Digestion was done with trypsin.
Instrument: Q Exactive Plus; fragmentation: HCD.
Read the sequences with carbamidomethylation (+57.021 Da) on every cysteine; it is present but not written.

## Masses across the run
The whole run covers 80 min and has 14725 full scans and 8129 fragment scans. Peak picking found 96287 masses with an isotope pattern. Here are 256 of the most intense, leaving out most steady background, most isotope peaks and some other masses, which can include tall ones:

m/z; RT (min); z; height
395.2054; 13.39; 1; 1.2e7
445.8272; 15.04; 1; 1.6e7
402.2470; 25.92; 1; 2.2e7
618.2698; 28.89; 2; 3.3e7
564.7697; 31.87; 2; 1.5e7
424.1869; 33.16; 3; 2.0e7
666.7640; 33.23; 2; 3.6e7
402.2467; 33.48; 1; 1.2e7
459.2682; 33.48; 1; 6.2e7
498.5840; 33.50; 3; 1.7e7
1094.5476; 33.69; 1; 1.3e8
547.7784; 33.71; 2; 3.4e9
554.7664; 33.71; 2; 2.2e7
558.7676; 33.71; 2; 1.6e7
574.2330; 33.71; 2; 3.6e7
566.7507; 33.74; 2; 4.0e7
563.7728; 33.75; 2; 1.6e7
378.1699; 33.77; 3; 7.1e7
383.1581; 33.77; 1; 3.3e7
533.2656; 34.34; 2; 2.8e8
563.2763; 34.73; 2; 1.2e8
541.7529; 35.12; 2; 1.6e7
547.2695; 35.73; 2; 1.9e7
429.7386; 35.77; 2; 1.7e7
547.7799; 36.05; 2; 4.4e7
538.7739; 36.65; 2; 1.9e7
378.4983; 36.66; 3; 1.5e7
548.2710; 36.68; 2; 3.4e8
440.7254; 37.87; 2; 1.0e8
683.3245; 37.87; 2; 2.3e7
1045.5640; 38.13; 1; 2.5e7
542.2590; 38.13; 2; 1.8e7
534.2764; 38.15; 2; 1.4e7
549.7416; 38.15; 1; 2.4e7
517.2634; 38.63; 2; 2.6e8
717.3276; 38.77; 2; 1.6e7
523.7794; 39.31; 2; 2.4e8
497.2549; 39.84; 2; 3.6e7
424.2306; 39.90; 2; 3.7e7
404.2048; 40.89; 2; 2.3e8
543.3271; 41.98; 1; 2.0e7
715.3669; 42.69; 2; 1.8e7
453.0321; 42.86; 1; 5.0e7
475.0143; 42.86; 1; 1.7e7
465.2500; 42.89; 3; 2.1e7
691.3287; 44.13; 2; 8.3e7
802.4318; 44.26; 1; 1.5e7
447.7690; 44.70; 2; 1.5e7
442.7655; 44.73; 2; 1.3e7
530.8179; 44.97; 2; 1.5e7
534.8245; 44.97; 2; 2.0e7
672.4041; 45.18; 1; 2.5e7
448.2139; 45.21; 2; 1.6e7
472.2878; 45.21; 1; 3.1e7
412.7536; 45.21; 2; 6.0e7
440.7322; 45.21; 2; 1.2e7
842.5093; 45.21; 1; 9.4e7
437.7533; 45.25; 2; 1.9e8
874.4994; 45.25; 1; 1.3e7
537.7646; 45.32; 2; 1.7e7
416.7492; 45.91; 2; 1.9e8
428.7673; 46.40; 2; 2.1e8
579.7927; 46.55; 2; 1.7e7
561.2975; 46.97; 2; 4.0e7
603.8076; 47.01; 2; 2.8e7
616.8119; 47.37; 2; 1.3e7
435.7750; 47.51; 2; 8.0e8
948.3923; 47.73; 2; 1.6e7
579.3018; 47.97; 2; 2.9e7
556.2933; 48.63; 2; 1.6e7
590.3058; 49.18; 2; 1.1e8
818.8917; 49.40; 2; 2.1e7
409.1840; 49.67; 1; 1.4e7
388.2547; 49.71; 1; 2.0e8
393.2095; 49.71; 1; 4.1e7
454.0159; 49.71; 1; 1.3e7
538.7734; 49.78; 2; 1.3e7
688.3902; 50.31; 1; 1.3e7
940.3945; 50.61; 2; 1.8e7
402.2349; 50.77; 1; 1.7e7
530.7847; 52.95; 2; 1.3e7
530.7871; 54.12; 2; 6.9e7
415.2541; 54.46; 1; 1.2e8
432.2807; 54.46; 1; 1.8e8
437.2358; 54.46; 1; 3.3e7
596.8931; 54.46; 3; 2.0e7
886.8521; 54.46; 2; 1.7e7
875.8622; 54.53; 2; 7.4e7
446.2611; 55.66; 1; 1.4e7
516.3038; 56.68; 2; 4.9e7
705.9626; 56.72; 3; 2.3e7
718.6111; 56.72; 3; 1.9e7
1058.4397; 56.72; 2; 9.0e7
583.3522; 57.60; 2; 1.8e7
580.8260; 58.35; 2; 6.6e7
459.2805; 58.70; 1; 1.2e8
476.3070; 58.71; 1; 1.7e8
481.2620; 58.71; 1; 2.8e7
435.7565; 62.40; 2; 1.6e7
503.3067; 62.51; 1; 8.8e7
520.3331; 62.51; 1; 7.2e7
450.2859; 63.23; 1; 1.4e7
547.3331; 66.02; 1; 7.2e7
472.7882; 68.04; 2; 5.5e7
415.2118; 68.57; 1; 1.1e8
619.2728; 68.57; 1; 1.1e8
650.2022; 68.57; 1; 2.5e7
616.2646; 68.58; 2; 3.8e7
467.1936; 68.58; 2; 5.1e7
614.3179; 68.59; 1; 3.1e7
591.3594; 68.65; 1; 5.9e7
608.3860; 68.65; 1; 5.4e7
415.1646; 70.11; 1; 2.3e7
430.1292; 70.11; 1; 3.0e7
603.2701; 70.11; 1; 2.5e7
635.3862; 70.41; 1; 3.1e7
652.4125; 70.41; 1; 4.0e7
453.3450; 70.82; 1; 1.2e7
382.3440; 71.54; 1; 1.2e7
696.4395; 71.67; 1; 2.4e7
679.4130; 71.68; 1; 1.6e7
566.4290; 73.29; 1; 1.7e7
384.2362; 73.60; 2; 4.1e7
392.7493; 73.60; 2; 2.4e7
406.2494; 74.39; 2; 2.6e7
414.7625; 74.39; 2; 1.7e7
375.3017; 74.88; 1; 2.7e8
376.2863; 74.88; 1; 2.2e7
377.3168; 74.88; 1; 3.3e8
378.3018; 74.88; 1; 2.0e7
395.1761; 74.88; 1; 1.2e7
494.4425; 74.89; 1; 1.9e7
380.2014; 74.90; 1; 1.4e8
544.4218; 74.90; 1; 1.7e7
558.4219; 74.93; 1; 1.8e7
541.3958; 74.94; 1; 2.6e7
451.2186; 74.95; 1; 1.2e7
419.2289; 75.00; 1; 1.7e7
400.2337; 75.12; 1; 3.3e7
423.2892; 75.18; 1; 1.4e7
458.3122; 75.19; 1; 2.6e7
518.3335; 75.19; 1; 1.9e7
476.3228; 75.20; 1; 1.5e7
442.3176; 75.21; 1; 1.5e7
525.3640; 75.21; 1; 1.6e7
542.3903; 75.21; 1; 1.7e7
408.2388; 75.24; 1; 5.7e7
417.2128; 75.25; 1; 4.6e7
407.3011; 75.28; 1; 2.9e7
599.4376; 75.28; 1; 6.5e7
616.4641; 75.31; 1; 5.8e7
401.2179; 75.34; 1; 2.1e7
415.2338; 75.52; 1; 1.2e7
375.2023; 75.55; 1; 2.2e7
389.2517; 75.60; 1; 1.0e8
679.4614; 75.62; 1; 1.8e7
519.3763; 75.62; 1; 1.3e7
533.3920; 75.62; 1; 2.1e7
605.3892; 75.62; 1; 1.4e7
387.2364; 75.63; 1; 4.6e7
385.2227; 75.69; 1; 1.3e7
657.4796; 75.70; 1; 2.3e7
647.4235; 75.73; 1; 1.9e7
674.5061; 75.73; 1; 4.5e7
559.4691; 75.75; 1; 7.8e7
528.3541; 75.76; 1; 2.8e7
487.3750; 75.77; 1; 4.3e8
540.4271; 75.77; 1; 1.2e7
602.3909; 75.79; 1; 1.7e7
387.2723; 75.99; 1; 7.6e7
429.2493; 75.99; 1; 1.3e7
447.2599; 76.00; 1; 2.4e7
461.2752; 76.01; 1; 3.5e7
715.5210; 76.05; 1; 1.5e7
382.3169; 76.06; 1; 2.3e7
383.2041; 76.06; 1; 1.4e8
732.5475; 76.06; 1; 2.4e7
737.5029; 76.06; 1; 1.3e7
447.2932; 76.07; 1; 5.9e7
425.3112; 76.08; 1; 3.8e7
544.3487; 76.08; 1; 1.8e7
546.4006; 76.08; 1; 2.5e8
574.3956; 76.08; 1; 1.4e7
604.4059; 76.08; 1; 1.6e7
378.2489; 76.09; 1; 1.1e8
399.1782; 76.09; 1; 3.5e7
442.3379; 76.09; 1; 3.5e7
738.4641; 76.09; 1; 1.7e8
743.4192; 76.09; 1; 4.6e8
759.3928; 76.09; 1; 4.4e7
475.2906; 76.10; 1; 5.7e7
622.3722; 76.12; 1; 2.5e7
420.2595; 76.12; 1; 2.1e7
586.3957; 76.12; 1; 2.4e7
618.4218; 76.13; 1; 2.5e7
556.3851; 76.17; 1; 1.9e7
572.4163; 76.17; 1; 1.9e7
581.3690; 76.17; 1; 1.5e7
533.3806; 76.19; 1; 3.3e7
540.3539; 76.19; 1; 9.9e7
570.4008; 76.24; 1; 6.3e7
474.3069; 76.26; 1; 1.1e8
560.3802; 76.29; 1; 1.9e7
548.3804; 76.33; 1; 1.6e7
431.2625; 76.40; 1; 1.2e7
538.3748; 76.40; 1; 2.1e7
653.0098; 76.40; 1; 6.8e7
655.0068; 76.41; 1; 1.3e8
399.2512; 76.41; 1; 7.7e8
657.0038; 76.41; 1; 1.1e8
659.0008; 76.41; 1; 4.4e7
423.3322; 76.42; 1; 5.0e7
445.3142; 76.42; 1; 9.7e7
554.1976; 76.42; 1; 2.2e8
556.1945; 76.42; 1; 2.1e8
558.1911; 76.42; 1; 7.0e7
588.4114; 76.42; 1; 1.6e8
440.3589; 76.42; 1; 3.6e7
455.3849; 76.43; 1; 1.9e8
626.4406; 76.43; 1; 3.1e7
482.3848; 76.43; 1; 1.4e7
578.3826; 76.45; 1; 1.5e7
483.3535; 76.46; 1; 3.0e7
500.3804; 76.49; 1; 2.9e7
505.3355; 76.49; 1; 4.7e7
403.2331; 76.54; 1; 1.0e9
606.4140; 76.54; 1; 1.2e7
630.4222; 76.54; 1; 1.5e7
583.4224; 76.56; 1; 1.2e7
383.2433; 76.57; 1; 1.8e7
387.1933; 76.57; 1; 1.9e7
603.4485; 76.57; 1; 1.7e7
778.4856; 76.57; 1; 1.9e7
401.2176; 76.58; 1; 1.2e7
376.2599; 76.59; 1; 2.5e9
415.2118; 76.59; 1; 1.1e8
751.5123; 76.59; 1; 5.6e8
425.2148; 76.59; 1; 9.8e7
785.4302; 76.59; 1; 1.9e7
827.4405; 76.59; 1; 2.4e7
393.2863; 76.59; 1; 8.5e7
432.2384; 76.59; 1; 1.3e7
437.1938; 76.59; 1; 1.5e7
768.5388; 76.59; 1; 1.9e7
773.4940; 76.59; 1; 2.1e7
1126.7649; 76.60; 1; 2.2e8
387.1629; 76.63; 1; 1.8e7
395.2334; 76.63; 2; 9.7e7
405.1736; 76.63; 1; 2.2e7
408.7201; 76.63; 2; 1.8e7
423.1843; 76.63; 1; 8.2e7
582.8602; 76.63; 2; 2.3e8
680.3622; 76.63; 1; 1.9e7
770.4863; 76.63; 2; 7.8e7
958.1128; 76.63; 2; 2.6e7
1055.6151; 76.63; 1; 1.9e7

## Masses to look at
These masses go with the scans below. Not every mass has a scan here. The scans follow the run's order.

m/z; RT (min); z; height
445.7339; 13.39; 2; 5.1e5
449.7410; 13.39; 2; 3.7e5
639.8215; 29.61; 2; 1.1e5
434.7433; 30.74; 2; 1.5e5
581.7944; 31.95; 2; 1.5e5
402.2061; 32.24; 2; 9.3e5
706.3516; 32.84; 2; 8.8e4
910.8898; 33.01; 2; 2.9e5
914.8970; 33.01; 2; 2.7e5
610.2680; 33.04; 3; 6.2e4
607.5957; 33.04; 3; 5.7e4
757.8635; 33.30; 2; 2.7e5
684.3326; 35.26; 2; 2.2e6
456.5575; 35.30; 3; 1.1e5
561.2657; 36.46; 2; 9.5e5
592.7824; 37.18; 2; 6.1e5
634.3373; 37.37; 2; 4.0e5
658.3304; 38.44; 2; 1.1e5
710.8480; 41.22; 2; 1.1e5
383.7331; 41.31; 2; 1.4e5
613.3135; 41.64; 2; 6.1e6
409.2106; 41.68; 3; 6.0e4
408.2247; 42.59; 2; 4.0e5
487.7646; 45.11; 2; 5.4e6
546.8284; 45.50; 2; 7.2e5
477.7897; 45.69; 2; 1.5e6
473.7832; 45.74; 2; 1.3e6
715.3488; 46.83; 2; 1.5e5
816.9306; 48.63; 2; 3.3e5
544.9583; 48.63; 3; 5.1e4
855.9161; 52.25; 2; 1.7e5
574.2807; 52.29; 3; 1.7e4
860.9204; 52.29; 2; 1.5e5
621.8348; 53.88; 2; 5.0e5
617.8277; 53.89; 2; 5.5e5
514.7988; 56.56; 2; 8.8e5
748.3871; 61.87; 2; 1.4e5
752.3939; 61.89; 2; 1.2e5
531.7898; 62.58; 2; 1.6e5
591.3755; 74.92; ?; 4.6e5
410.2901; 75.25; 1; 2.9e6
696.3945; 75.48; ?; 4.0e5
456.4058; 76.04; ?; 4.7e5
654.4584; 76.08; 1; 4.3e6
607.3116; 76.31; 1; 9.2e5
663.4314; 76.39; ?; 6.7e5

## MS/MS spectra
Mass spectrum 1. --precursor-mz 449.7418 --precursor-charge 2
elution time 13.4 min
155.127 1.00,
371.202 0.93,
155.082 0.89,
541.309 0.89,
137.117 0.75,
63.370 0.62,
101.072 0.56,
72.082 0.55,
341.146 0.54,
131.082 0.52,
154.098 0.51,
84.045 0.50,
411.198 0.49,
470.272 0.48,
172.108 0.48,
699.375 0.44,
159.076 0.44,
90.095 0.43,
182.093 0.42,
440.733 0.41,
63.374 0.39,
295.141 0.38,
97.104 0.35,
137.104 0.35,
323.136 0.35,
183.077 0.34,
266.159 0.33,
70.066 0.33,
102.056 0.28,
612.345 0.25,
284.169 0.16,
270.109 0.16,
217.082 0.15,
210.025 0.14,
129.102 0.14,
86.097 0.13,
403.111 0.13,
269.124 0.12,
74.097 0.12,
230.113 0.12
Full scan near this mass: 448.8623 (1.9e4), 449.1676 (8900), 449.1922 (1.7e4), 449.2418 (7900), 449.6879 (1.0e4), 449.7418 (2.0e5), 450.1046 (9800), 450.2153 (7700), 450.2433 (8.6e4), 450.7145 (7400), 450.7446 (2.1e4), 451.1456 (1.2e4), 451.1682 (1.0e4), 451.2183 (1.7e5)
Peptide: QASAAVSEK(+8.01)
Confidence in the match: confident
Matched peaks: 155.127 y1 | 284.169 y2 | 371.202 y3 | 470.272 y4 | 541.309 y5 | 612.345 y6 | 699.375 y7 | 137.117 y1-18 | 266.159 y2-18 | 182.093 b2-18 | 183.077 b2-17 | 269.124 b3-18 | 270.109 b3-17 | 341.146 b4-17 | 411.198 b5-18 | 101.072 a1 | 172.108 a2 | 440.733 p-18^2 | 131.082 AS-28 internal | 159.076 AS internal | 217.082 SE internal | 230.113 ASA internal | 72.082 V immonium | 84.045 E-18 immonium | 102.056 E immonium

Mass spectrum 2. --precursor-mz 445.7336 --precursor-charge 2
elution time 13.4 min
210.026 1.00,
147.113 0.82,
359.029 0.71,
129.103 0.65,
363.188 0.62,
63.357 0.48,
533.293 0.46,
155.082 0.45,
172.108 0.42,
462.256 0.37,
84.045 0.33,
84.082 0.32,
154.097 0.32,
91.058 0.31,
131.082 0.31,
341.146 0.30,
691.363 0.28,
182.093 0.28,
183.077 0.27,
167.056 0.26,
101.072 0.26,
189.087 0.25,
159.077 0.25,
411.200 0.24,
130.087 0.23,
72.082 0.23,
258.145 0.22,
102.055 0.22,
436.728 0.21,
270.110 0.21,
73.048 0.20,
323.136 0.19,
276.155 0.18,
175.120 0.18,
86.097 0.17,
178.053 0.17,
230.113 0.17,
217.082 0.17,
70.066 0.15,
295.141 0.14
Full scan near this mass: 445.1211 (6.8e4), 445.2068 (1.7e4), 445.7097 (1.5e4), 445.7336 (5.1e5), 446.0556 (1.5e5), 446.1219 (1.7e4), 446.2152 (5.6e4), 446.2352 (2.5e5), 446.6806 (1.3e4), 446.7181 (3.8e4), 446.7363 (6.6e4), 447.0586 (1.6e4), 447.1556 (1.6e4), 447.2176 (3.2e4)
Compared with scan 1, the neutral mass is about 8.02 Da lighter. Shifted by that mass: scan 1's y1 to 147.113, y2 to 276.155, y3 to 363.188, y4 to 462.256, y5 to 533.293.
Peptide: QASAAVSEK
Confidence in the match: confident
Matched peaks: 147.113 y1 | 276.155 y2 | 363.188 y3 | 462.256 y4 | 533.293 y5 | 691.363 y7 | 129.103 y1-18 | 130.087 y1-17 | 258.145 y2-18 | 182.093 b2-18 | 183.077 b2-17 | 270.110 b3-17 | 341.146 b4-17 | 411.200 b5-18 | 101.072 a1 | 172.108 a2 | 436.728 p-18^2 | 131.082 AS-28 internal | 159.077 AS internal | 189.087 SE-28 internal | 217.082 SE internal | 230.113 ASA internal | 72.082 V immonium | 84.045 E-18 immonium | 84.082 K-17 immonium | 102.055 E immonium

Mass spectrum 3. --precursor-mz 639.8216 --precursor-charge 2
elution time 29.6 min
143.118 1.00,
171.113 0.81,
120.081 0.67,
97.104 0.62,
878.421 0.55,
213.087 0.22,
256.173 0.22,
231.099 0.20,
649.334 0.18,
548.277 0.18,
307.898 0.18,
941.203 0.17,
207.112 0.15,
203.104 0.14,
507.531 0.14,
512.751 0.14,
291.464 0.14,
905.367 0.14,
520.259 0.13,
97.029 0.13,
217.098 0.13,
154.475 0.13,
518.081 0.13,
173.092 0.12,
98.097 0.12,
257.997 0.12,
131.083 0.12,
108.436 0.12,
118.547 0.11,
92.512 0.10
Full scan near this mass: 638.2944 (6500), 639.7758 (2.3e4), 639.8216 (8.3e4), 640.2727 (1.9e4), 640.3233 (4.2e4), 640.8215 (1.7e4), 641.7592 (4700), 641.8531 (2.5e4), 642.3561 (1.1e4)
Peptide: VATETQTYETK(+8.01)
Confidence in the match: confident
Matched peaks: 256.173 y2 | 548.277 y4 | 649.334 y5 | 878.421 y7 | 171.113 b2 | 143.118 a2 | 173.092 AT internal

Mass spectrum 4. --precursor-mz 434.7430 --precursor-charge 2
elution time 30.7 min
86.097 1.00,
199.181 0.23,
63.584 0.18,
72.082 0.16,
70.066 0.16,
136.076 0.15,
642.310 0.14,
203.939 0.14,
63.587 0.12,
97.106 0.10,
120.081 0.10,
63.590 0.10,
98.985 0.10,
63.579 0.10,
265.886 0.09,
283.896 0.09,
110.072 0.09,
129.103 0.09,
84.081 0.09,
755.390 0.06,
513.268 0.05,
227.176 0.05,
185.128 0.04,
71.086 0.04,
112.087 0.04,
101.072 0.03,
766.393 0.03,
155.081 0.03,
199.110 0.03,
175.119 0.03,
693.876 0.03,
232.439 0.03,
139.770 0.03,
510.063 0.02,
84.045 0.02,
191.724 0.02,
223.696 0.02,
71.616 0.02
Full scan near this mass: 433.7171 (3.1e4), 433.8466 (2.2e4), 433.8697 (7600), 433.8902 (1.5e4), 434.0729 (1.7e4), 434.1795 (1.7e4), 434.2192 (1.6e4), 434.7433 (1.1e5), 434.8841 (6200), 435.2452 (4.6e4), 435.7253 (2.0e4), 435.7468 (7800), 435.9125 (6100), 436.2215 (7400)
Peptide: ILEAQER(+10.01)
Confidence in the match: leaning
Matched peaks: 185.128 y1 | 513.268 y4 | 642.310 y5 | 755.390 y6 | 227.176 b2 | 199.181 a2 | 84.045 E-18 immonium | 86.097 L/I immonium | 101.072 Q immonium

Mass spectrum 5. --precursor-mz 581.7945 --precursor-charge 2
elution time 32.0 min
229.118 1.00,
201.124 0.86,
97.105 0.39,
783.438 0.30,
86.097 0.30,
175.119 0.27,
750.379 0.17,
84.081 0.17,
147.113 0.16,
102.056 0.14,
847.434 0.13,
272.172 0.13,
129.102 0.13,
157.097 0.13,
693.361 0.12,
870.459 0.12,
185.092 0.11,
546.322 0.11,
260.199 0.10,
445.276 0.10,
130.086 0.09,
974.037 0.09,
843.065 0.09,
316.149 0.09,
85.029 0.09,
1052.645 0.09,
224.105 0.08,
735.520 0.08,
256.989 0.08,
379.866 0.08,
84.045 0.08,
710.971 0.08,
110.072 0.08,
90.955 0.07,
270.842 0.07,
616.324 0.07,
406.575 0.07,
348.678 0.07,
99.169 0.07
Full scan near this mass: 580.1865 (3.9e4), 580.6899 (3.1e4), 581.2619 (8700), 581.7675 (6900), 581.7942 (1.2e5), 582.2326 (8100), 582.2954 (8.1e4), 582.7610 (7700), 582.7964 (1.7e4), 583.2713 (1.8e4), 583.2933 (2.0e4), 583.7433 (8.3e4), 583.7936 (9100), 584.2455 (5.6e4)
Peptide: VESPGM(+15.99)TGQIK
Confidence in the match: confident
Matched peaks: 147.113 y1 | 260.199 y2 | 445.276 y4 | 546.322 y5 | 693.361 y6 | 750.379 y7 | 847.434 y8 | 229.118 b2 | 316.149 b3 | 129.102 y1-18 | 130.086 y1-17 | 783.438 y8-64 | 201.124 a2 | 157.097 SP-28 internal | 185.092 SP internal | 84.045 E-18 immonium | 84.081 K-17 immonium | 86.097 L/I immonium | 102.056 E immonium

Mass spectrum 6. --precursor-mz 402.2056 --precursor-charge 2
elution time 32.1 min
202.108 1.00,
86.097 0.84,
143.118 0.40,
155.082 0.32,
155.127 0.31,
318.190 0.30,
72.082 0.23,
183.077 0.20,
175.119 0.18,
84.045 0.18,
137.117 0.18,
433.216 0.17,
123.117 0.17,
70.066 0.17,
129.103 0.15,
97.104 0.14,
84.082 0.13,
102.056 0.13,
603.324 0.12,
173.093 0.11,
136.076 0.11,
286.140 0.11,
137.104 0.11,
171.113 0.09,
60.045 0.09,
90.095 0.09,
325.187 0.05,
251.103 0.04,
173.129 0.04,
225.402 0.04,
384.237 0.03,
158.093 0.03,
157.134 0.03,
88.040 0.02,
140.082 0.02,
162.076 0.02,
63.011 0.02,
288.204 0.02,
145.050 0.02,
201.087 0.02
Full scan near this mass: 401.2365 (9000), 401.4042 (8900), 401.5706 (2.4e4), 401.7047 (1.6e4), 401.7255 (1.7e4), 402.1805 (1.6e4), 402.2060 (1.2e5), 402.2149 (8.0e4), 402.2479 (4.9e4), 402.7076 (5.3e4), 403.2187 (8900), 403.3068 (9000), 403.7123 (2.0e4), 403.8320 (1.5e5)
Peptide: EAGIDYK(+8.01)
Confidence in the match: confident
Matched peaks: 155.127 y1 | 318.190 y2 | 433.216 y3 | 603.324 y5 | 201.087 b2 | 137.117 y1-18 | 183.077 b2-18 | 102.056 a1 | 173.093 a2 | 286.140 GID internal | 84.045 E-18 immonium | 86.097 L/I immonium | 88.040 D immonium | 136.076 Y immonium

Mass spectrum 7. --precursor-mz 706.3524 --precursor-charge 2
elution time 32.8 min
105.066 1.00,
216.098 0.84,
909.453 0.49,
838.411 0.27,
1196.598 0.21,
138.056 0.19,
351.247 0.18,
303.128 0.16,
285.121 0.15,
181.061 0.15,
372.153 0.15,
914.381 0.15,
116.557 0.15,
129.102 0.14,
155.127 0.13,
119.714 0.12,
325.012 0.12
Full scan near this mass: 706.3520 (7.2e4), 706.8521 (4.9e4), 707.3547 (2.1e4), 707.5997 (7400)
Peptide: SQSSIADNNGSPVK(+8.01)
Confidence in the match: fairly confident
Matched peaks: 155.127 y1 | 351.247 y3 | 838.411 y8 | 909.453 y9 | 1196.598 y12 | 216.098 b2 | 303.128 b3 | 285.121 b3-18 | 372.153 b4-18

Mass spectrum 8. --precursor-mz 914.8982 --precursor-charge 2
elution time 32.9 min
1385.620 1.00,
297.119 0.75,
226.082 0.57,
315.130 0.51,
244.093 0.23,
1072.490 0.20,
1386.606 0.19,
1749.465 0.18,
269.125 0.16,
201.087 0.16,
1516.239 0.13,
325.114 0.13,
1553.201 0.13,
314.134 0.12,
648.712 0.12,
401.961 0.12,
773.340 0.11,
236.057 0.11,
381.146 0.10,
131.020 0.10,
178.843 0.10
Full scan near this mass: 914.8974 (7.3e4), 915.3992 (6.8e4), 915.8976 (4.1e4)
Peptide: ENAEPTDSAEATEAEEK(+8.01)
Confidence in the match: fairly confident
Matched peaks: 1072.490 y10 | 1385.620 y13 | 244.093 b2 | 315.130 b3 | 226.082 b2-18 | 297.119 b3-18 | 201.087 AE internal | 314.134 PTD internal

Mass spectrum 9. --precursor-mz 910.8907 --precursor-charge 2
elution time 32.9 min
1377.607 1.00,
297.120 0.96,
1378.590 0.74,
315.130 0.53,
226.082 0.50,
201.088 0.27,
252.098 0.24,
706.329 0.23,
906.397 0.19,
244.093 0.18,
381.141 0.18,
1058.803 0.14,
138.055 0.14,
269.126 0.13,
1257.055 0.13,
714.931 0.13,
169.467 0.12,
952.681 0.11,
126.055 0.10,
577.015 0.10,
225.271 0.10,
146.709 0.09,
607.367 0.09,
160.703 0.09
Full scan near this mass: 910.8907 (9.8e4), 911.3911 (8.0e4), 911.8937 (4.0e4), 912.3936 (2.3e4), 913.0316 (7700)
Compared with scan 8, this peptide measures about 8.01 Da lighter. Shared peaks include that scan's b2 and b3. Moved by the same mass: that scan's y13 to 1377.607.
Peptide: ENAEPTDSAEATEAEEK
Confidence in the match: fairly confident
Matched peaks: 706.329 y6 | 906.397 y8 | 1377.607 y13 | 244.093 b2 | 315.130 b3 | 226.082 b2-18 | 297.120 b3-18 | 201.088 AE internal

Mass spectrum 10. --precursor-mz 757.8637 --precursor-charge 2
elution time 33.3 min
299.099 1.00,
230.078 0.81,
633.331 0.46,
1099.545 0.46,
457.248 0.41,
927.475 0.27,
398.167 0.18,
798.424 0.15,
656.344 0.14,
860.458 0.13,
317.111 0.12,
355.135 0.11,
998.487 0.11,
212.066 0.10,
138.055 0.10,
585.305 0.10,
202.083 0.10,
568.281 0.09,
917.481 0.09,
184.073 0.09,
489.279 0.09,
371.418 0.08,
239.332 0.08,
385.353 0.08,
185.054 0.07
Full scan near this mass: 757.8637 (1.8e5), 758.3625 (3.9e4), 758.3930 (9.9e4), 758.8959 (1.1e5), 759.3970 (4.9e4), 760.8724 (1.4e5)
Peptide: NDSVTAEAAAQSGASK(+8.01)
Confidence in the match: confident
Matched peaks: 457.248 y5 | 585.305 y6 | 656.344 y7 | 798.424 y9 | 927.475 y10 | 998.487 y11 | 1099.545 y12 | 230.078 b2 | 317.111 b3 | 568.281 y6-17 | 212.066 b2-18 | 299.099 b3-18 | 398.167 b4-18 | 202.083 a2

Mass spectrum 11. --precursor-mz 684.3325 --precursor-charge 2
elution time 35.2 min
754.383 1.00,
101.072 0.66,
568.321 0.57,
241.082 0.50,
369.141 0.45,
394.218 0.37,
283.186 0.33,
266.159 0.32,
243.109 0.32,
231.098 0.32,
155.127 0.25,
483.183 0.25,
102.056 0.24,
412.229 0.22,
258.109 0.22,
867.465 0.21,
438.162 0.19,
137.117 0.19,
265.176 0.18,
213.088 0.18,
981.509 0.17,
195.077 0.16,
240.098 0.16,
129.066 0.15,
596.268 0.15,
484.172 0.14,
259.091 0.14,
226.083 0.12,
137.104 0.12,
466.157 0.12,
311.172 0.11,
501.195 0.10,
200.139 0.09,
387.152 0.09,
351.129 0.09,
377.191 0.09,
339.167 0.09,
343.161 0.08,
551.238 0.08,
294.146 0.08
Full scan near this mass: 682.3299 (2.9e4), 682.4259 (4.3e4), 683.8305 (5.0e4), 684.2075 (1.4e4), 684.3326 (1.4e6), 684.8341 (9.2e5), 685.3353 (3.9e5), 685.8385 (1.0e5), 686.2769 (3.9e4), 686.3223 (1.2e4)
Peptide: EEQNIADGVEQK(+8.01)
Confidence in the match: confident
Matched peaks: 155.127 y1 | 283.186 y2 | 412.229 y3 | 568.321 y5 | 754.383 y7 | 867.465 y8 | 981.509 y9 | 259.091 b2 | 387.152 b3 | 501.195 b4 | 137.117 y1-18 | 265.176 y2-18 | 266.159 y2-17 | 394.218 y3-18 | 241.082 b2-18 | 369.141 b3-18 | 483.183 b4-18 | 484.172 b4-17 | 596.268 b5-18 | 102.056 a1 | 231.098 a2 | 240.098 EQ-18 internal | 243.109 QN internal | 258.109 EQ internal | 343.161 ADGV internal | 101.072 Q immonium

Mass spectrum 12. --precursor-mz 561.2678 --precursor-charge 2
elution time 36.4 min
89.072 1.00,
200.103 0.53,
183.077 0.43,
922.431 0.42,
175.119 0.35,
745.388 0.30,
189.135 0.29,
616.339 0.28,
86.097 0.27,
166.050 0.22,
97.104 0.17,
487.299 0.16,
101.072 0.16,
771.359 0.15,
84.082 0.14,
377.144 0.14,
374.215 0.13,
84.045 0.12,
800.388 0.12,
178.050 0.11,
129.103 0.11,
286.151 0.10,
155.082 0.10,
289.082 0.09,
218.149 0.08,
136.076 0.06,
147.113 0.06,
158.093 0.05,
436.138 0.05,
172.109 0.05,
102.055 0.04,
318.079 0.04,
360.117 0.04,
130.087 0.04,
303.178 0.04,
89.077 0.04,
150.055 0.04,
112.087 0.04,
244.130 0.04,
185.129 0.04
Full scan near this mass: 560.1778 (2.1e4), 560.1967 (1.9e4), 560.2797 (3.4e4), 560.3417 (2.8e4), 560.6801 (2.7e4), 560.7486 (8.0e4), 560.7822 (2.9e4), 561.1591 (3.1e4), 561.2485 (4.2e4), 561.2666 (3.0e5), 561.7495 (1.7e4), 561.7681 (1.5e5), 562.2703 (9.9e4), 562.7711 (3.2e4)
Peptide: DGGFEPEKSR
Confidence in the match: doubtful
Matched peaks: 175.119 y1 | 616.339 y5 | 745.388 y6 | 377.144 b4 | 158.093 y1-17 | 84.045 E-18 immonium | 84.082 K-17 immonium | 102.055 E immonium | 112.087 R-17 immonium

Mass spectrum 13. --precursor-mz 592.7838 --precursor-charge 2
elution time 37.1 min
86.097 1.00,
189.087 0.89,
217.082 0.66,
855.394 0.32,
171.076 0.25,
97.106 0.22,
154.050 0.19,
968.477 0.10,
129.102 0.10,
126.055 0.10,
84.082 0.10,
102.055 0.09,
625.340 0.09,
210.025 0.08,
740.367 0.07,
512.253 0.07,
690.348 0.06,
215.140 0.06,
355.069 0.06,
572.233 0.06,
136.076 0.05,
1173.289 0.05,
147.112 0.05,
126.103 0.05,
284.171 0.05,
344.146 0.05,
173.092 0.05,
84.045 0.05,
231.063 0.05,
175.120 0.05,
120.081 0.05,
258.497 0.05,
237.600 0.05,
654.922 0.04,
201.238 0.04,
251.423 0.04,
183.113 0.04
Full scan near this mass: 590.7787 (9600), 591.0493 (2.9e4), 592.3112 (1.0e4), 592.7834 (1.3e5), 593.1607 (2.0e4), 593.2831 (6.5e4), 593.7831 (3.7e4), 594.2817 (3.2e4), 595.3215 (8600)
Peptide: SEIDDLNNEK(+8.01)
Confidence in the match: confident
Matched peaks: 284.171 y2 | 512.253 y4 | 625.340 y5 | 740.367 y6 | 855.394 y7 | 968.477 y8 | 217.082 b2 | 189.087 a2 | 231.063 DD internal | 344.146 IDD internal | 84.045 E-18 immonium | 86.097 L/I immonium | 102.055 E immonium

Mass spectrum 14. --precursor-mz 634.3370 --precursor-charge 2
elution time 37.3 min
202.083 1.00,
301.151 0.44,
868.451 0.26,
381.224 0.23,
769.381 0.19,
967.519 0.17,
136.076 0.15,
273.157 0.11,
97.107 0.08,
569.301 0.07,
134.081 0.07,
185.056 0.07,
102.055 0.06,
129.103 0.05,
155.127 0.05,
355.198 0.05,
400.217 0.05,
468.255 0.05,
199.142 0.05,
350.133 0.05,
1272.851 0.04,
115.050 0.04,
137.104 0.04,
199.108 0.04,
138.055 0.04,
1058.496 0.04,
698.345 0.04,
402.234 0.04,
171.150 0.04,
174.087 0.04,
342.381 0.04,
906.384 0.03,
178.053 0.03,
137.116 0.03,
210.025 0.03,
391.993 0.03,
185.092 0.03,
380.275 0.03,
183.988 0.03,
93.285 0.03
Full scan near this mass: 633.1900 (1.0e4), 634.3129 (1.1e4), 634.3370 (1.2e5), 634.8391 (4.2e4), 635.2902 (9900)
Peptide: SNVVVAETSPEK(+8.01)
Confidence in the match: confident
Matched peaks: 155.127 y1 | 381.224 y3 | 468.255 y4 | 569.301 y5 | 698.345 y6 | 769.381 y7 | 868.451 y8 | 967.519 y9 | 202.083 b2 | 301.151 b3 | 400.217 b4 | 137.116 y1-18 | 185.056 b2-17 | 174.087 a2 | 273.157 a3 | 171.150 VV-28 internal | 185.092 SP internal | 199.142 VV internal | 102.055 E immonium

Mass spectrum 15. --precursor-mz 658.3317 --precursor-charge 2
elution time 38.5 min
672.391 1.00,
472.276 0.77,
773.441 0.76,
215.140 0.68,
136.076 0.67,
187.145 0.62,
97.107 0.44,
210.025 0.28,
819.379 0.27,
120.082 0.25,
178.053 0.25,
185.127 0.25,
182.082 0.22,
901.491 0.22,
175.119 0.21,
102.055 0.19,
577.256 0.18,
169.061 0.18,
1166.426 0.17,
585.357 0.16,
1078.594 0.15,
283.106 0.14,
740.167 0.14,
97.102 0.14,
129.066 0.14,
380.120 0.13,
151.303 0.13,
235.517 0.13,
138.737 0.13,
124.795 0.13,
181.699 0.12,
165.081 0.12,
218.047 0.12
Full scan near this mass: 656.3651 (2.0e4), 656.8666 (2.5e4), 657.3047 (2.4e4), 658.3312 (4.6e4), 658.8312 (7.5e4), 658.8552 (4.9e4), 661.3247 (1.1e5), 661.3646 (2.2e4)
Peptide: EGNNQTSLSSIR(+10.01)
Confidence in the match: confident
Matched peaks: 185.127 y1 | 472.276 y4 | 585.357 y5 | 672.391 y6 | 773.441 y7 | 901.491 y8 | 169.061 b2-18 | 283.106 b3-18 | 102.055 a1

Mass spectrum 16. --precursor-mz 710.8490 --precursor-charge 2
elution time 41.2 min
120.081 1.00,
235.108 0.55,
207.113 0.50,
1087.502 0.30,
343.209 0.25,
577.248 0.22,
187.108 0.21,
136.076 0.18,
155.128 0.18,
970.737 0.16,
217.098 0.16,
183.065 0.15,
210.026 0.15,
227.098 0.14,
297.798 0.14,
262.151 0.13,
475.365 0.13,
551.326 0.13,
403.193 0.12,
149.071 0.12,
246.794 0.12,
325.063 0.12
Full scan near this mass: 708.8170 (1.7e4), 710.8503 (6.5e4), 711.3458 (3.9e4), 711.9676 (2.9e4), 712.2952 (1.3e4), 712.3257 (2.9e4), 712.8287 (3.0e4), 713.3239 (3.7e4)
Peptide: FSVSSNDSQNSLK(+8.01)
Confidence in the match: leaning
Matched peaks: 155.128 y1 | 1087.502 y10 | 235.108 b2 | 217.098 b2-18 | 403.193 b4-18 | 207.113 a2 | 187.108 SV internal | 120.081 F immonium

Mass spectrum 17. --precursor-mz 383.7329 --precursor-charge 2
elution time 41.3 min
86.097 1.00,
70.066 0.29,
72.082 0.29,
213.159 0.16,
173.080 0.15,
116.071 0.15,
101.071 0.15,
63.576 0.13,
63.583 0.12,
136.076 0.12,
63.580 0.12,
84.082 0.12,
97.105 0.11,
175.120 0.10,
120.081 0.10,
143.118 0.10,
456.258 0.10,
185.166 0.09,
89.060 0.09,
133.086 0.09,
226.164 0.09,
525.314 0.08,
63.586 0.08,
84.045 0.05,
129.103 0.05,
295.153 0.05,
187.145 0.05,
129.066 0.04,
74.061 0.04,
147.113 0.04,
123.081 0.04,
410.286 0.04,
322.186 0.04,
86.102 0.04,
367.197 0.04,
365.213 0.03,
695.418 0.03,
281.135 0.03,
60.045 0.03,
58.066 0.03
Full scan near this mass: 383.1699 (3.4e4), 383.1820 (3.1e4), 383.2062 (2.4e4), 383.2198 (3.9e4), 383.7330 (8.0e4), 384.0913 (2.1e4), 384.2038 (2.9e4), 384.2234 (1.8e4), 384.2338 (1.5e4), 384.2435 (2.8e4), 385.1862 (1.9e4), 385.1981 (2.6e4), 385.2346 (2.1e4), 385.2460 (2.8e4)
Peptide: AGIDALAK(+8.01)
Confidence in the match: leaning
Matched peaks: 226.164 y2 | 410.286 y4 | 525.314 y5 | 695.418 y7 | 129.066 b2 | 101.071 a2 | 86.097 L/I immonium

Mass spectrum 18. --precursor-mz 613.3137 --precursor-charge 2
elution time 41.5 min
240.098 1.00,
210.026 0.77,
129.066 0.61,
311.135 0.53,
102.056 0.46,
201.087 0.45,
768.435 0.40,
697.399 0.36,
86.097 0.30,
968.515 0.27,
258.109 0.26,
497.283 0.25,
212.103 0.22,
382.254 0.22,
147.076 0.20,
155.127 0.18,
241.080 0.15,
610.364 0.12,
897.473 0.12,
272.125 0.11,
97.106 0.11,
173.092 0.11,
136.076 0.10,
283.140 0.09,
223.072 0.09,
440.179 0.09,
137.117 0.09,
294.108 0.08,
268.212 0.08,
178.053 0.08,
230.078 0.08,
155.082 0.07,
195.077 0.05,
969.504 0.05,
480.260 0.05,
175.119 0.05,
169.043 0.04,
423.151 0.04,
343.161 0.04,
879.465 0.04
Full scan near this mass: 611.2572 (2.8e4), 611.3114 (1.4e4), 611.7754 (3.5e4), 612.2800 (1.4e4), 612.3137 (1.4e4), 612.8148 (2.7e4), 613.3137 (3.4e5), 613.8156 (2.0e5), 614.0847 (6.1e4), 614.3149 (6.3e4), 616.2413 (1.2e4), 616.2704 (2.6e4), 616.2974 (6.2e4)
Peptide: EQAEASIDNLK(+8.01)
Confidence in the match: confident
Matched peaks: 155.127 y1 | 268.212 y2 | 382.254 y3 | 497.283 y4 | 610.364 y5 | 697.399 y6 | 768.435 y7 | 897.473 y8 | 968.515 y9 | 258.109 b2 | 137.117 y1-18 | 480.260 y4-17 | 879.465 y8-18 | 240.098 b2-18 | 241.080 b2-17 | 311.135 b3-18 | 440.179 b4-18 | 102.056 a1 | 173.092 AE-28 internal | 201.087 AE internal | 230.078 DN internal | 272.125 AEA internal | 343.161 IDN internal | 86.097 L/I immonium

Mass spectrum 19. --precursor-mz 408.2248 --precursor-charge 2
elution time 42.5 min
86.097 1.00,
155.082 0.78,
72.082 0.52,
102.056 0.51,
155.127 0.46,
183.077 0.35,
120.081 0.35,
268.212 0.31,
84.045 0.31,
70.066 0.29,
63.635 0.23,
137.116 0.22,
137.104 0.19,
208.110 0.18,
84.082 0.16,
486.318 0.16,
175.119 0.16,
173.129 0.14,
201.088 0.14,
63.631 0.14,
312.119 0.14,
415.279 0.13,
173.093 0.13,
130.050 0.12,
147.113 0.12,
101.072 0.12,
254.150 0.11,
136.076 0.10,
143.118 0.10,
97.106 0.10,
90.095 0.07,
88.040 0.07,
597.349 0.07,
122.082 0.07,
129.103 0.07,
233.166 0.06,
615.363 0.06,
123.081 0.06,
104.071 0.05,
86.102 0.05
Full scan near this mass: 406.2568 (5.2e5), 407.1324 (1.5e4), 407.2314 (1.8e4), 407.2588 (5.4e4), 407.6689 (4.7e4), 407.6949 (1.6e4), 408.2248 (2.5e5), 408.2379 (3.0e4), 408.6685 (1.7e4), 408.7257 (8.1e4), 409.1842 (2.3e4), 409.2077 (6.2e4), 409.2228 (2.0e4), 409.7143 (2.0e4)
Peptide: EAEAFLK(+8.01)
Confidence in the match: confident
Matched peaks: 155.127 y1 | 268.212 y2 | 415.279 y3 | 486.318 y4 | 615.363 y5 | 201.088 b2 | 137.116 y1-18 | 597.349 y5-18 | 183.077 b2-18 | 312.119 b3-18 | 102.056 a1 | 173.093 a2 | 84.045 E-18 immonium | 86.097 L/I immonium | 120.081 F immonium

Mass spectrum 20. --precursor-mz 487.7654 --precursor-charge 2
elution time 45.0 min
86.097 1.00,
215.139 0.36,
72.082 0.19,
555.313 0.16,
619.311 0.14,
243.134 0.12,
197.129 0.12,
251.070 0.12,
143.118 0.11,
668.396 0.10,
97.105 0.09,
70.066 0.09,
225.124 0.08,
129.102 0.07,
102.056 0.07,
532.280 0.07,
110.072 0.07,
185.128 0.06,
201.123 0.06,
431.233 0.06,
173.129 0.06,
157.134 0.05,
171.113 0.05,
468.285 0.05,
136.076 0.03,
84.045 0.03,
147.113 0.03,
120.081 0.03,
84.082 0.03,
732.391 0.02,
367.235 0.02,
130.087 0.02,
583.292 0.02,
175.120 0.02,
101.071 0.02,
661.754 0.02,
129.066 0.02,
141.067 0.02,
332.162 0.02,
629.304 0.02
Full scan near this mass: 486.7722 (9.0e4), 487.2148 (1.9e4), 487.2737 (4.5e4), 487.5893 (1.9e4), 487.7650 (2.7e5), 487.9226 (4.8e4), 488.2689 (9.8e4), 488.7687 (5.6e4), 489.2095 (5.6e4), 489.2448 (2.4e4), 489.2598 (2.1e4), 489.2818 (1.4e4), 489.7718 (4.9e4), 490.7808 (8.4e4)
Peptide: ELLSTVM(+15.99)R(+10.01)
Confidence in the match: confident
Matched peaks: 185.128 y1 | 332.162 y2 | 431.233 y3 | 532.280 y4 | 619.311 y5 | 732.391 y6 | 243.134 b2 | 367.235 y3-64 | 555.313 y5-64 | 668.396 y6-64 | 225.124 b2-18 | 102.056 a1 | 215.139 a2 | 173.129 LS-28 internal | 201.123 LS internal | 72.082 V immonium | 84.045 E-18 immonium | 86.097 L/I immonium

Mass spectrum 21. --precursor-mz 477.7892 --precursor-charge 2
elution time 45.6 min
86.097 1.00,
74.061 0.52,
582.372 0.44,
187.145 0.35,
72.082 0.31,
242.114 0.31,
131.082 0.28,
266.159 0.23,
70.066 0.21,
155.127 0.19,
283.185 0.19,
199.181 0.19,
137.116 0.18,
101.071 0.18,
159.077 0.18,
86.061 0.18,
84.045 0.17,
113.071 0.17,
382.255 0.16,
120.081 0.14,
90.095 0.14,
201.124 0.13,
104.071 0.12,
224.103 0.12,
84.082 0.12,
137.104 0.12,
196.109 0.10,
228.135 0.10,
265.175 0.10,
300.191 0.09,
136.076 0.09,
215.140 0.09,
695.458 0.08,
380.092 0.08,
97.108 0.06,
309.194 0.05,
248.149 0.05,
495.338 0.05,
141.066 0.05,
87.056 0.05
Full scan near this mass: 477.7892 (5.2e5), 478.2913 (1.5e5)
Peptide: GTTLSLVQK(+8.01)
Confidence in the match: confident
Matched peaks: 155.127 y1 | 283.185 y2 | 382.255 y3 | 495.338 y4 | 582.372 y5 | 695.458 y6 | 159.077 b2 | 137.116 y1-18 | 265.175 y2-18 | 266.159 y2-17 | 141.066 b2-18 | 242.114 b3-18 | 131.082 a2 | 187.145 TL-28 internal | 201.124 LS internal | 215.140 TL internal | 228.135 VQ internal | 300.191 SLV internal | 72.082 V immonium | 74.061 T immonium | 84.045 Q-17 immonium | 86.097 L/I immonium | 101.071 Q immonium

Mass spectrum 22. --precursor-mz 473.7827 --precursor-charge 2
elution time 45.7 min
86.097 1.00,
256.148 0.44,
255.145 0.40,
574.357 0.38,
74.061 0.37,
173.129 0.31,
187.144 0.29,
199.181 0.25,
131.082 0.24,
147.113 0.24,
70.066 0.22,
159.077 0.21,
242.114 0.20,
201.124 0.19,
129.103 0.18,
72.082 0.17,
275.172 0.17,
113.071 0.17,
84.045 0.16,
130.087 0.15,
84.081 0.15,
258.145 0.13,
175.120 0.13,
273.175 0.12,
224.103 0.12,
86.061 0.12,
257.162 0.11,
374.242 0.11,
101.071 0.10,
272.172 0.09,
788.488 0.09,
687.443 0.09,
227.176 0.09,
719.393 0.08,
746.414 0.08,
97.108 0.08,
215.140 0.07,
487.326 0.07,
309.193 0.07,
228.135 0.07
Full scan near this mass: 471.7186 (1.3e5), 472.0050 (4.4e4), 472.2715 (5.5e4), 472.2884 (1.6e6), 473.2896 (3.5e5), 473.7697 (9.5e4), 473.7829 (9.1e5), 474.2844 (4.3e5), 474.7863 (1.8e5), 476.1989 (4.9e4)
Against scan 21, the neutral mass is about 8.01 Da lighter. The peaks in common include scan 21's b2. Shifted by that mass: that scan's y1 to 147.113, y2 to 275.172, y3 to 374.242, y4 to 487.326, y5 to 574.357.
Peptide: GTTLSLVQK
Confidence in the match: confident
Matched peaks: 147.113 y1 | 275.172 y2 | 374.242 y3 | 487.326 y4 | 574.357 y5 | 687.443 y6 | 788.488 y7 | 159.077 b2 | 129.103 y1-18 | 130.087 y1-17 | 257.162 y2-18 | 258.145 y2-17 | 242.114 b3-18 | 131.082 a2 | 173.129 LS-28 internal | 187.144 TL-28 internal | 201.124 LS internal | 215.140 TL internal | 228.135 VQ internal | 72.082 V immonium | 74.061 T immonium | 84.045 Q-17 immonium | 84.081 K-17 immonium | 86.097 L/I immonium | 101.071 Q immonium

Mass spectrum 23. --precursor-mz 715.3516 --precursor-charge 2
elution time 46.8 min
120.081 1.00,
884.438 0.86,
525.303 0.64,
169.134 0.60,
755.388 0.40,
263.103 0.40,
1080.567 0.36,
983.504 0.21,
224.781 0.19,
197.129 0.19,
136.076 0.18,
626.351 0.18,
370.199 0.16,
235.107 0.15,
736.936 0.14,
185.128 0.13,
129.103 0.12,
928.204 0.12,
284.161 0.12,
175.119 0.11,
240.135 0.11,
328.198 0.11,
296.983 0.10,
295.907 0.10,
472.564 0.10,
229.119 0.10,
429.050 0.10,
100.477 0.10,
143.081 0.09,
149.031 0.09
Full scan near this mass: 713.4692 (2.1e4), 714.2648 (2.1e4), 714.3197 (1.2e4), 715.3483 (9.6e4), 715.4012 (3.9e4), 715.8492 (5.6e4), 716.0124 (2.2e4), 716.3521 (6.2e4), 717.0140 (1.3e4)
Peptide: FDSPVEETPATAR(+10.01)
Confidence in the match: confident
Matched peaks: 185.128 y1 | 525.303 y5 | 626.351 y6 | 755.388 y7 | 884.438 y8 | 983.504 y9 | 1080.567 y10 | 263.103 b2 | 235.107 a2 | 169.134 PV-28 internal | 197.129 PV internal | 229.119 VE internal | 284.161 SPV internal | 120.081 F immonium

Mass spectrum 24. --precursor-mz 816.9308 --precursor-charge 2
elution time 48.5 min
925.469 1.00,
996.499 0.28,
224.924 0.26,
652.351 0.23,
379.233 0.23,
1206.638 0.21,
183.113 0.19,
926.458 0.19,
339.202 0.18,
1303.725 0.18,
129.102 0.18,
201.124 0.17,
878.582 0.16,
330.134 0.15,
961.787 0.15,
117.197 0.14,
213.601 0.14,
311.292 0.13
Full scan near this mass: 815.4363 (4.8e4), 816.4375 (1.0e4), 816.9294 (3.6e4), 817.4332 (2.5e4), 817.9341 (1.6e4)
Peptide: VTEPPIAPESATTPGR(+10.01)
Confidence in the match: fairly confident
Matched peaks: 339.202 y3 | 925.469 y9 | 996.499 y10 | 1206.638 y12 | 652.351 y13^2 | 201.124 b2 | 183.113 b2-18 | 379.233 PPIA internal

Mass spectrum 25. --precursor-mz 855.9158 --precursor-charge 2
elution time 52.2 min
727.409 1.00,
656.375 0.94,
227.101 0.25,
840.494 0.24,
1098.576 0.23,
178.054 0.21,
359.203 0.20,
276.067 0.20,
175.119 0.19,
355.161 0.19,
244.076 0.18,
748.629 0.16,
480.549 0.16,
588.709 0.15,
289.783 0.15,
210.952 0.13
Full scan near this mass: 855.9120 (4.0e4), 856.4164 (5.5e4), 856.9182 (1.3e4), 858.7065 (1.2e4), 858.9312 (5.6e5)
Peptide: EEPEQEEIAPSLPSR
Confidence in the match: fairly confident
Matched peaks: 175.119 y1 | 359.203 y3 | 656.375 y6 | 727.409 y7 | 840.494 y8 | 1098.576 y10 | 227.101 EP internal | 355.161 PEQ internal

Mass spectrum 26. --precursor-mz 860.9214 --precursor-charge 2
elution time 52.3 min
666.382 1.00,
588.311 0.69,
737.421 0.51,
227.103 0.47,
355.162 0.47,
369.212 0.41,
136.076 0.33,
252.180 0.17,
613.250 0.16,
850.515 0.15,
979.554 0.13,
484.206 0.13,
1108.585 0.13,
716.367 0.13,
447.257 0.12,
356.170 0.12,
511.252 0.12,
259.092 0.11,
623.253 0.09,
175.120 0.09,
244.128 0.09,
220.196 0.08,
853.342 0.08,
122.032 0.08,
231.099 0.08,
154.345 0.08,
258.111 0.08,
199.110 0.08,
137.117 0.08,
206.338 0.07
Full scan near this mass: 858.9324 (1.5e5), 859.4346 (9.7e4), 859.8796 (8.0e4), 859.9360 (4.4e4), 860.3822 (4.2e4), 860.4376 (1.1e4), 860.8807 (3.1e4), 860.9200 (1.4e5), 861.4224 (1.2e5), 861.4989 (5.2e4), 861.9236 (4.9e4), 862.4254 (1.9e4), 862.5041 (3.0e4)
Relative to scan 25, this peptide measures about 10.01 Da heavier. Moved by the same mass: scan 25's y3 to 369.212, y6 to 666.382, y7 to 737.421, y8 to 850.515, y10 to 1108.585.
Peptide: EEPEQEEIAPSLPSR(+10.01)
Confidence in the match: confident
Matched peaks: 369.212 y3 | 666.382 y6 | 737.421 y7 | 850.515 y8 | 979.554 y9 | 1108.585 y10 | 259.092 b2 | 613.250 b5 | 231.099 a2 | 199.110 EP-28 internal | 227.103 EP internal | 258.111 EQ internal | 355.162 PEQ internal | 484.206 EPEQ internal

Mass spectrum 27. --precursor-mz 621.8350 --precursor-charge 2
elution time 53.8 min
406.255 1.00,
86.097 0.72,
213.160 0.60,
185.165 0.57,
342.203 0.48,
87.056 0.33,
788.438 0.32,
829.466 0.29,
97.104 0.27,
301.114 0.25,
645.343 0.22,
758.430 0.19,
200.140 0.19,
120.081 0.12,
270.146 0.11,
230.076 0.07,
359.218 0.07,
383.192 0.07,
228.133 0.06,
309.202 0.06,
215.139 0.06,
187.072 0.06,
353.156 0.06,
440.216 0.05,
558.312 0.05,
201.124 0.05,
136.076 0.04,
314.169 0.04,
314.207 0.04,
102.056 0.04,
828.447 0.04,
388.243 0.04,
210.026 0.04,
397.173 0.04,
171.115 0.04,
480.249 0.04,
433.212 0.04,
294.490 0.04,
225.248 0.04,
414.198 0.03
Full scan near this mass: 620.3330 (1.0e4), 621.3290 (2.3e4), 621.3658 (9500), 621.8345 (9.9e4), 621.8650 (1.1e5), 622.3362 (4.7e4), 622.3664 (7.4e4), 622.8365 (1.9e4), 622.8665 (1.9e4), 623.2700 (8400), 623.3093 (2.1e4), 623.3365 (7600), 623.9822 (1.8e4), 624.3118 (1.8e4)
Peptide: ADNLAISAQGFK(+8.01)
Confidence in the match: confident
Matched peaks: 359.218 y3 | 558.312 y5 | 645.343 y6 | 758.430 y7 | 829.466 y8 | 187.072 b2 | 301.114 b3 | 414.198 b4 | 314.169 y6-18^2 | 397.173 b4-17 | 86.097 L/I immonium | 87.056 N immonium | 120.081 F immonium

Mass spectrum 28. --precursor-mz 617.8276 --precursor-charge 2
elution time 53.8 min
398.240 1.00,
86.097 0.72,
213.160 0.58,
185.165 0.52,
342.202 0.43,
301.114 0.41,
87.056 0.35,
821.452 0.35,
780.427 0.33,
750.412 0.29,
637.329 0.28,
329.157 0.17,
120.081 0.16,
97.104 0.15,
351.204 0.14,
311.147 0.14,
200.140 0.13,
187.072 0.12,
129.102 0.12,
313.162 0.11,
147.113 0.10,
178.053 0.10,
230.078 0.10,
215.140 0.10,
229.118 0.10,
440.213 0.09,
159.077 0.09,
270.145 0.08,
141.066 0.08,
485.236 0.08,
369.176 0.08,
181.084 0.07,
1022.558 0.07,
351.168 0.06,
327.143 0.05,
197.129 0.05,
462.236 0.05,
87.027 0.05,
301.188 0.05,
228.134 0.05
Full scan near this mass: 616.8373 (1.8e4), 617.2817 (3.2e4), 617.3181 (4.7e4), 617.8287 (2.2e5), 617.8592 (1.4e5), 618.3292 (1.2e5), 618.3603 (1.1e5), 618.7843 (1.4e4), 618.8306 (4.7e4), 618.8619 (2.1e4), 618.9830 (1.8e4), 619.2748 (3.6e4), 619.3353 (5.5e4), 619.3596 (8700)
Against scan 27, the neutral mass is about 8.01 Da lighter. The peaks in common include that scan's b2 and b3. Shifted by that mass: that scan's y3 to 351.204, y6 to 637.329, y7 to 750.412, y8 to 821.452.
Peptide: ADNLAISAQGFK
Confidence in the match: confident
Matched peaks: 147.113 y1 | 351.204 y3 | 637.329 y6 | 750.412 y7 | 821.452 y8 | 187.072 b2 | 301.114 b3 | 485.236 b5 | 129.102 y1-18 | 462.236 y4-17 | 159.077 a2 | 86.097 L/I immonium | 87.056 N immonium | 120.081 F immonium

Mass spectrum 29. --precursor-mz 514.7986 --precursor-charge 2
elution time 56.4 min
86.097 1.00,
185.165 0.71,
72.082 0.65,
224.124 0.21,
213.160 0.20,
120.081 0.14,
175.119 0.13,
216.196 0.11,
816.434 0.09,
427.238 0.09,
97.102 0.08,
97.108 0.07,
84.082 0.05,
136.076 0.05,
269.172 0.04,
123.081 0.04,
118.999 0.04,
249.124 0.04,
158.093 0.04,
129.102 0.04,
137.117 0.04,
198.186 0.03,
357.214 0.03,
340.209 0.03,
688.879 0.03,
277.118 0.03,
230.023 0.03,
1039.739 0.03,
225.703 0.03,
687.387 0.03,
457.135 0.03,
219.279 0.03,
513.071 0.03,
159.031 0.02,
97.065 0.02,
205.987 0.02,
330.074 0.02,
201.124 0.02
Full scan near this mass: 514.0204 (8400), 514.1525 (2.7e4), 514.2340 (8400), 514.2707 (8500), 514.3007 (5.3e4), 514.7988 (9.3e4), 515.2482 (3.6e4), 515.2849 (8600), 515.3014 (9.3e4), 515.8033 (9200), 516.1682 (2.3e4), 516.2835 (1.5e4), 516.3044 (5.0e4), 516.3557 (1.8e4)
Peptide: VIEFLSANK(+8.01)
Confidence in the match: leaning
Matched peaks: 269.172 y2 | 340.209 y3 | 427.238 y4 | 687.387 y6 | 816.434 y7 | 213.160 b2 | 137.117 y1-18 | 185.165 a2 | 201.124 LS internal | 249.124 EF-28 internal | 277.118 EF internal | 72.082 V immonium | 86.097 L/I immonium | 120.081 F immonium

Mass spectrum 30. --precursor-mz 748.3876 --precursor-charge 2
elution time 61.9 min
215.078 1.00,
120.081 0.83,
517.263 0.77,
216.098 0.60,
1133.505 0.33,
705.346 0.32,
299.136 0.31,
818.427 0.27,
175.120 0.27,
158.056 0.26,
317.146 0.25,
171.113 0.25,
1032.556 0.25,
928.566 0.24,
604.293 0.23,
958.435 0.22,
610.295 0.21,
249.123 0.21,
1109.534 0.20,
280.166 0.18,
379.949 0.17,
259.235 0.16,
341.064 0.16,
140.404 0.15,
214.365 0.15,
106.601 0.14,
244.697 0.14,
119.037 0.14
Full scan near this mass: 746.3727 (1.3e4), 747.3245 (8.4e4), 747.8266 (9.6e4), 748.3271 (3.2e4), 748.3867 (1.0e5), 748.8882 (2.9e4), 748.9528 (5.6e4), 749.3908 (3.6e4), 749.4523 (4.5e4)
Peptide: TNTFTLLTSPDSAK
Confidence in the match: confident
Matched peaks: 517.263 y5 | 604.293 y6 | 705.346 y7 | 818.427 y8 | 1032.556 y10 | 216.098 b2 | 317.146 b3 | 299.136 b3-18 | 249.123 TF internal | 120.081 F immonium

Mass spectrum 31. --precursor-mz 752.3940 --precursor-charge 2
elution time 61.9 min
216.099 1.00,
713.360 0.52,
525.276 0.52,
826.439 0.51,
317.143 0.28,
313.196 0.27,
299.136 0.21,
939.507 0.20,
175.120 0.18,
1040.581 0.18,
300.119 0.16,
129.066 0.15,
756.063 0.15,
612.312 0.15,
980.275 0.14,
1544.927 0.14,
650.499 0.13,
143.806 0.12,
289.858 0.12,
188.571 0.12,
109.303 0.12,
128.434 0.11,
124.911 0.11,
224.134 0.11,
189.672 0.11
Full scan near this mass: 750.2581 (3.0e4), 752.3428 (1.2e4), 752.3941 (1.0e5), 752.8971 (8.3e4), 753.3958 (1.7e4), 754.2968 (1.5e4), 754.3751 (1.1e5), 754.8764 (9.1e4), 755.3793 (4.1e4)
Against scan 30, the neutral mass is about 8.01 Da heavier. The peaks in common include that scan's b2 and b3. Shifted by that mass: that scan's y5 to 525.276, y6 to 612.312, y7 to 713.360, y8 to 826.439, y10 to 1040.581.
Peptide: TNTFTLLTSPDSAK(+8.01)
Confidence in the match: confident
Matched peaks: 313.196 y3 | 525.276 y5 | 612.312 y6 | 713.360 y7 | 826.439 y8 | 939.507 y9 | 1040.581 y10 | 216.099 b2 | 317.143 b3 | 299.136 b3-18 | 300.119 b3-17

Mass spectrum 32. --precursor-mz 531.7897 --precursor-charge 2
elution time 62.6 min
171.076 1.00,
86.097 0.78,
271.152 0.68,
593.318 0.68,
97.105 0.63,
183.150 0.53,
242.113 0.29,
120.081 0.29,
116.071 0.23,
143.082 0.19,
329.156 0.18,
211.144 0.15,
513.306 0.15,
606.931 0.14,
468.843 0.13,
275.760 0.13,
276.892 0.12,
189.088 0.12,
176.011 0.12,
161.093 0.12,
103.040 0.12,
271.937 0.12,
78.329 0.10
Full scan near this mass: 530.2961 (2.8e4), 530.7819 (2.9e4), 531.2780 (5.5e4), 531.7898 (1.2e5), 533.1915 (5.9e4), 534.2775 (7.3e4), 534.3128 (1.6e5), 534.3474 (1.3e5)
Peptide: STAPIFSFGK(+8.01)
Confidence in the match: tentative
Matched peaks: 593.318 y5 | 189.088 b2 | 171.076 b2-18 | 242.113 b3-18 | 161.093 a2 | 183.150 PI-28 internal | 211.144 PI internal | 86.097 L/I immonium | 120.081 F immonium

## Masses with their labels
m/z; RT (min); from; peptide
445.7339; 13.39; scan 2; QASAAVSEK
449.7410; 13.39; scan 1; QASAAVSEK(+8.01)
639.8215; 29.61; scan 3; VATETQTYETK(+8.01)
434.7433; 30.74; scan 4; ILEAQER(+10.01) (uncertain)
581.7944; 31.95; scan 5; VESPGM(+15.99)TGQIK
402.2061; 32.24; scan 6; EAGIDYK(+8.01)
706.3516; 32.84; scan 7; SQSSIADNNGSPVK(+8.01)
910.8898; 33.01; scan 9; ENAEPTDSAEATEAEEK
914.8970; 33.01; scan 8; ENAEPTDSAEATEAEEK(+8.01)
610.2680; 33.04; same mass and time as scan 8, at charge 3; ENAEPTDSAEATEAEEK(+8.01)
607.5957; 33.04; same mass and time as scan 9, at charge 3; ENAEPTDSAEATEAEEK
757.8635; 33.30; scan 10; NDSVTAEAAAQSGASK(+8.01)
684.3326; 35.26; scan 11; EEQNIADGVEQK(+8.01)
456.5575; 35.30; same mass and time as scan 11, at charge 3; EEQNIADGVEQK(+8.01)
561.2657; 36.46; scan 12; DGGFEPEKSR (only a guess)
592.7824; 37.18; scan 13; SEIDDLNNEK(+8.01)
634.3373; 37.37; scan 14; SNVVVAETSPEK(+8.01)
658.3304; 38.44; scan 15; EGNNQTSLSSIR(+10.01)
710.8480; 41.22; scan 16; FSVSSNDSQNSLK(+8.01) (uncertain)
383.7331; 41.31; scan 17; AGIDALAK(+8.01) (uncertain)
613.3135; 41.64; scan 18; EQAEASIDNLK(+8.01)
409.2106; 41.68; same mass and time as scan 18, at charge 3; EQAEASIDNLK(+8.01)
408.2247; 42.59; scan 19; EAEAFLK(+8.01)
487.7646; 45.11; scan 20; ELLSTVM(+15.99)R(+10.01)
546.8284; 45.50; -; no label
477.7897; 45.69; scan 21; GTTLSLVQK(+8.01)
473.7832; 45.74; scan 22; GTTLSLVQK
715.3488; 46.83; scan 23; FDSPVEETPATAR(+10.01)
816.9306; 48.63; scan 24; VTEPPIAPESATTPGR(+10.01)
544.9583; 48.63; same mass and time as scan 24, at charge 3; VTEPPIAPESATTPGR(+10.01)
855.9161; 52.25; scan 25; EEPEQEEIAPSLPSR
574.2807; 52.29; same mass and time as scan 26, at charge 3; EEPEQEEIAPSLPSR(+10.01)
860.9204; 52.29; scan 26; EEPEQEEIAPSLPSR(+10.01)
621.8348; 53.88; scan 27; ADNLAISAQGFK(+8.01)
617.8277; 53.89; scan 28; ADNLAISAQGFK
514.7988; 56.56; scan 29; VIEFLSANK(+8.01) (uncertain)
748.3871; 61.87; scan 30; TNTFTLLTSPDSAK
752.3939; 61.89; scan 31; TNTFTLLTSPDSAK(+8.01)
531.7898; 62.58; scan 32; STAPIFSFGK(+8.01) (only a guess)
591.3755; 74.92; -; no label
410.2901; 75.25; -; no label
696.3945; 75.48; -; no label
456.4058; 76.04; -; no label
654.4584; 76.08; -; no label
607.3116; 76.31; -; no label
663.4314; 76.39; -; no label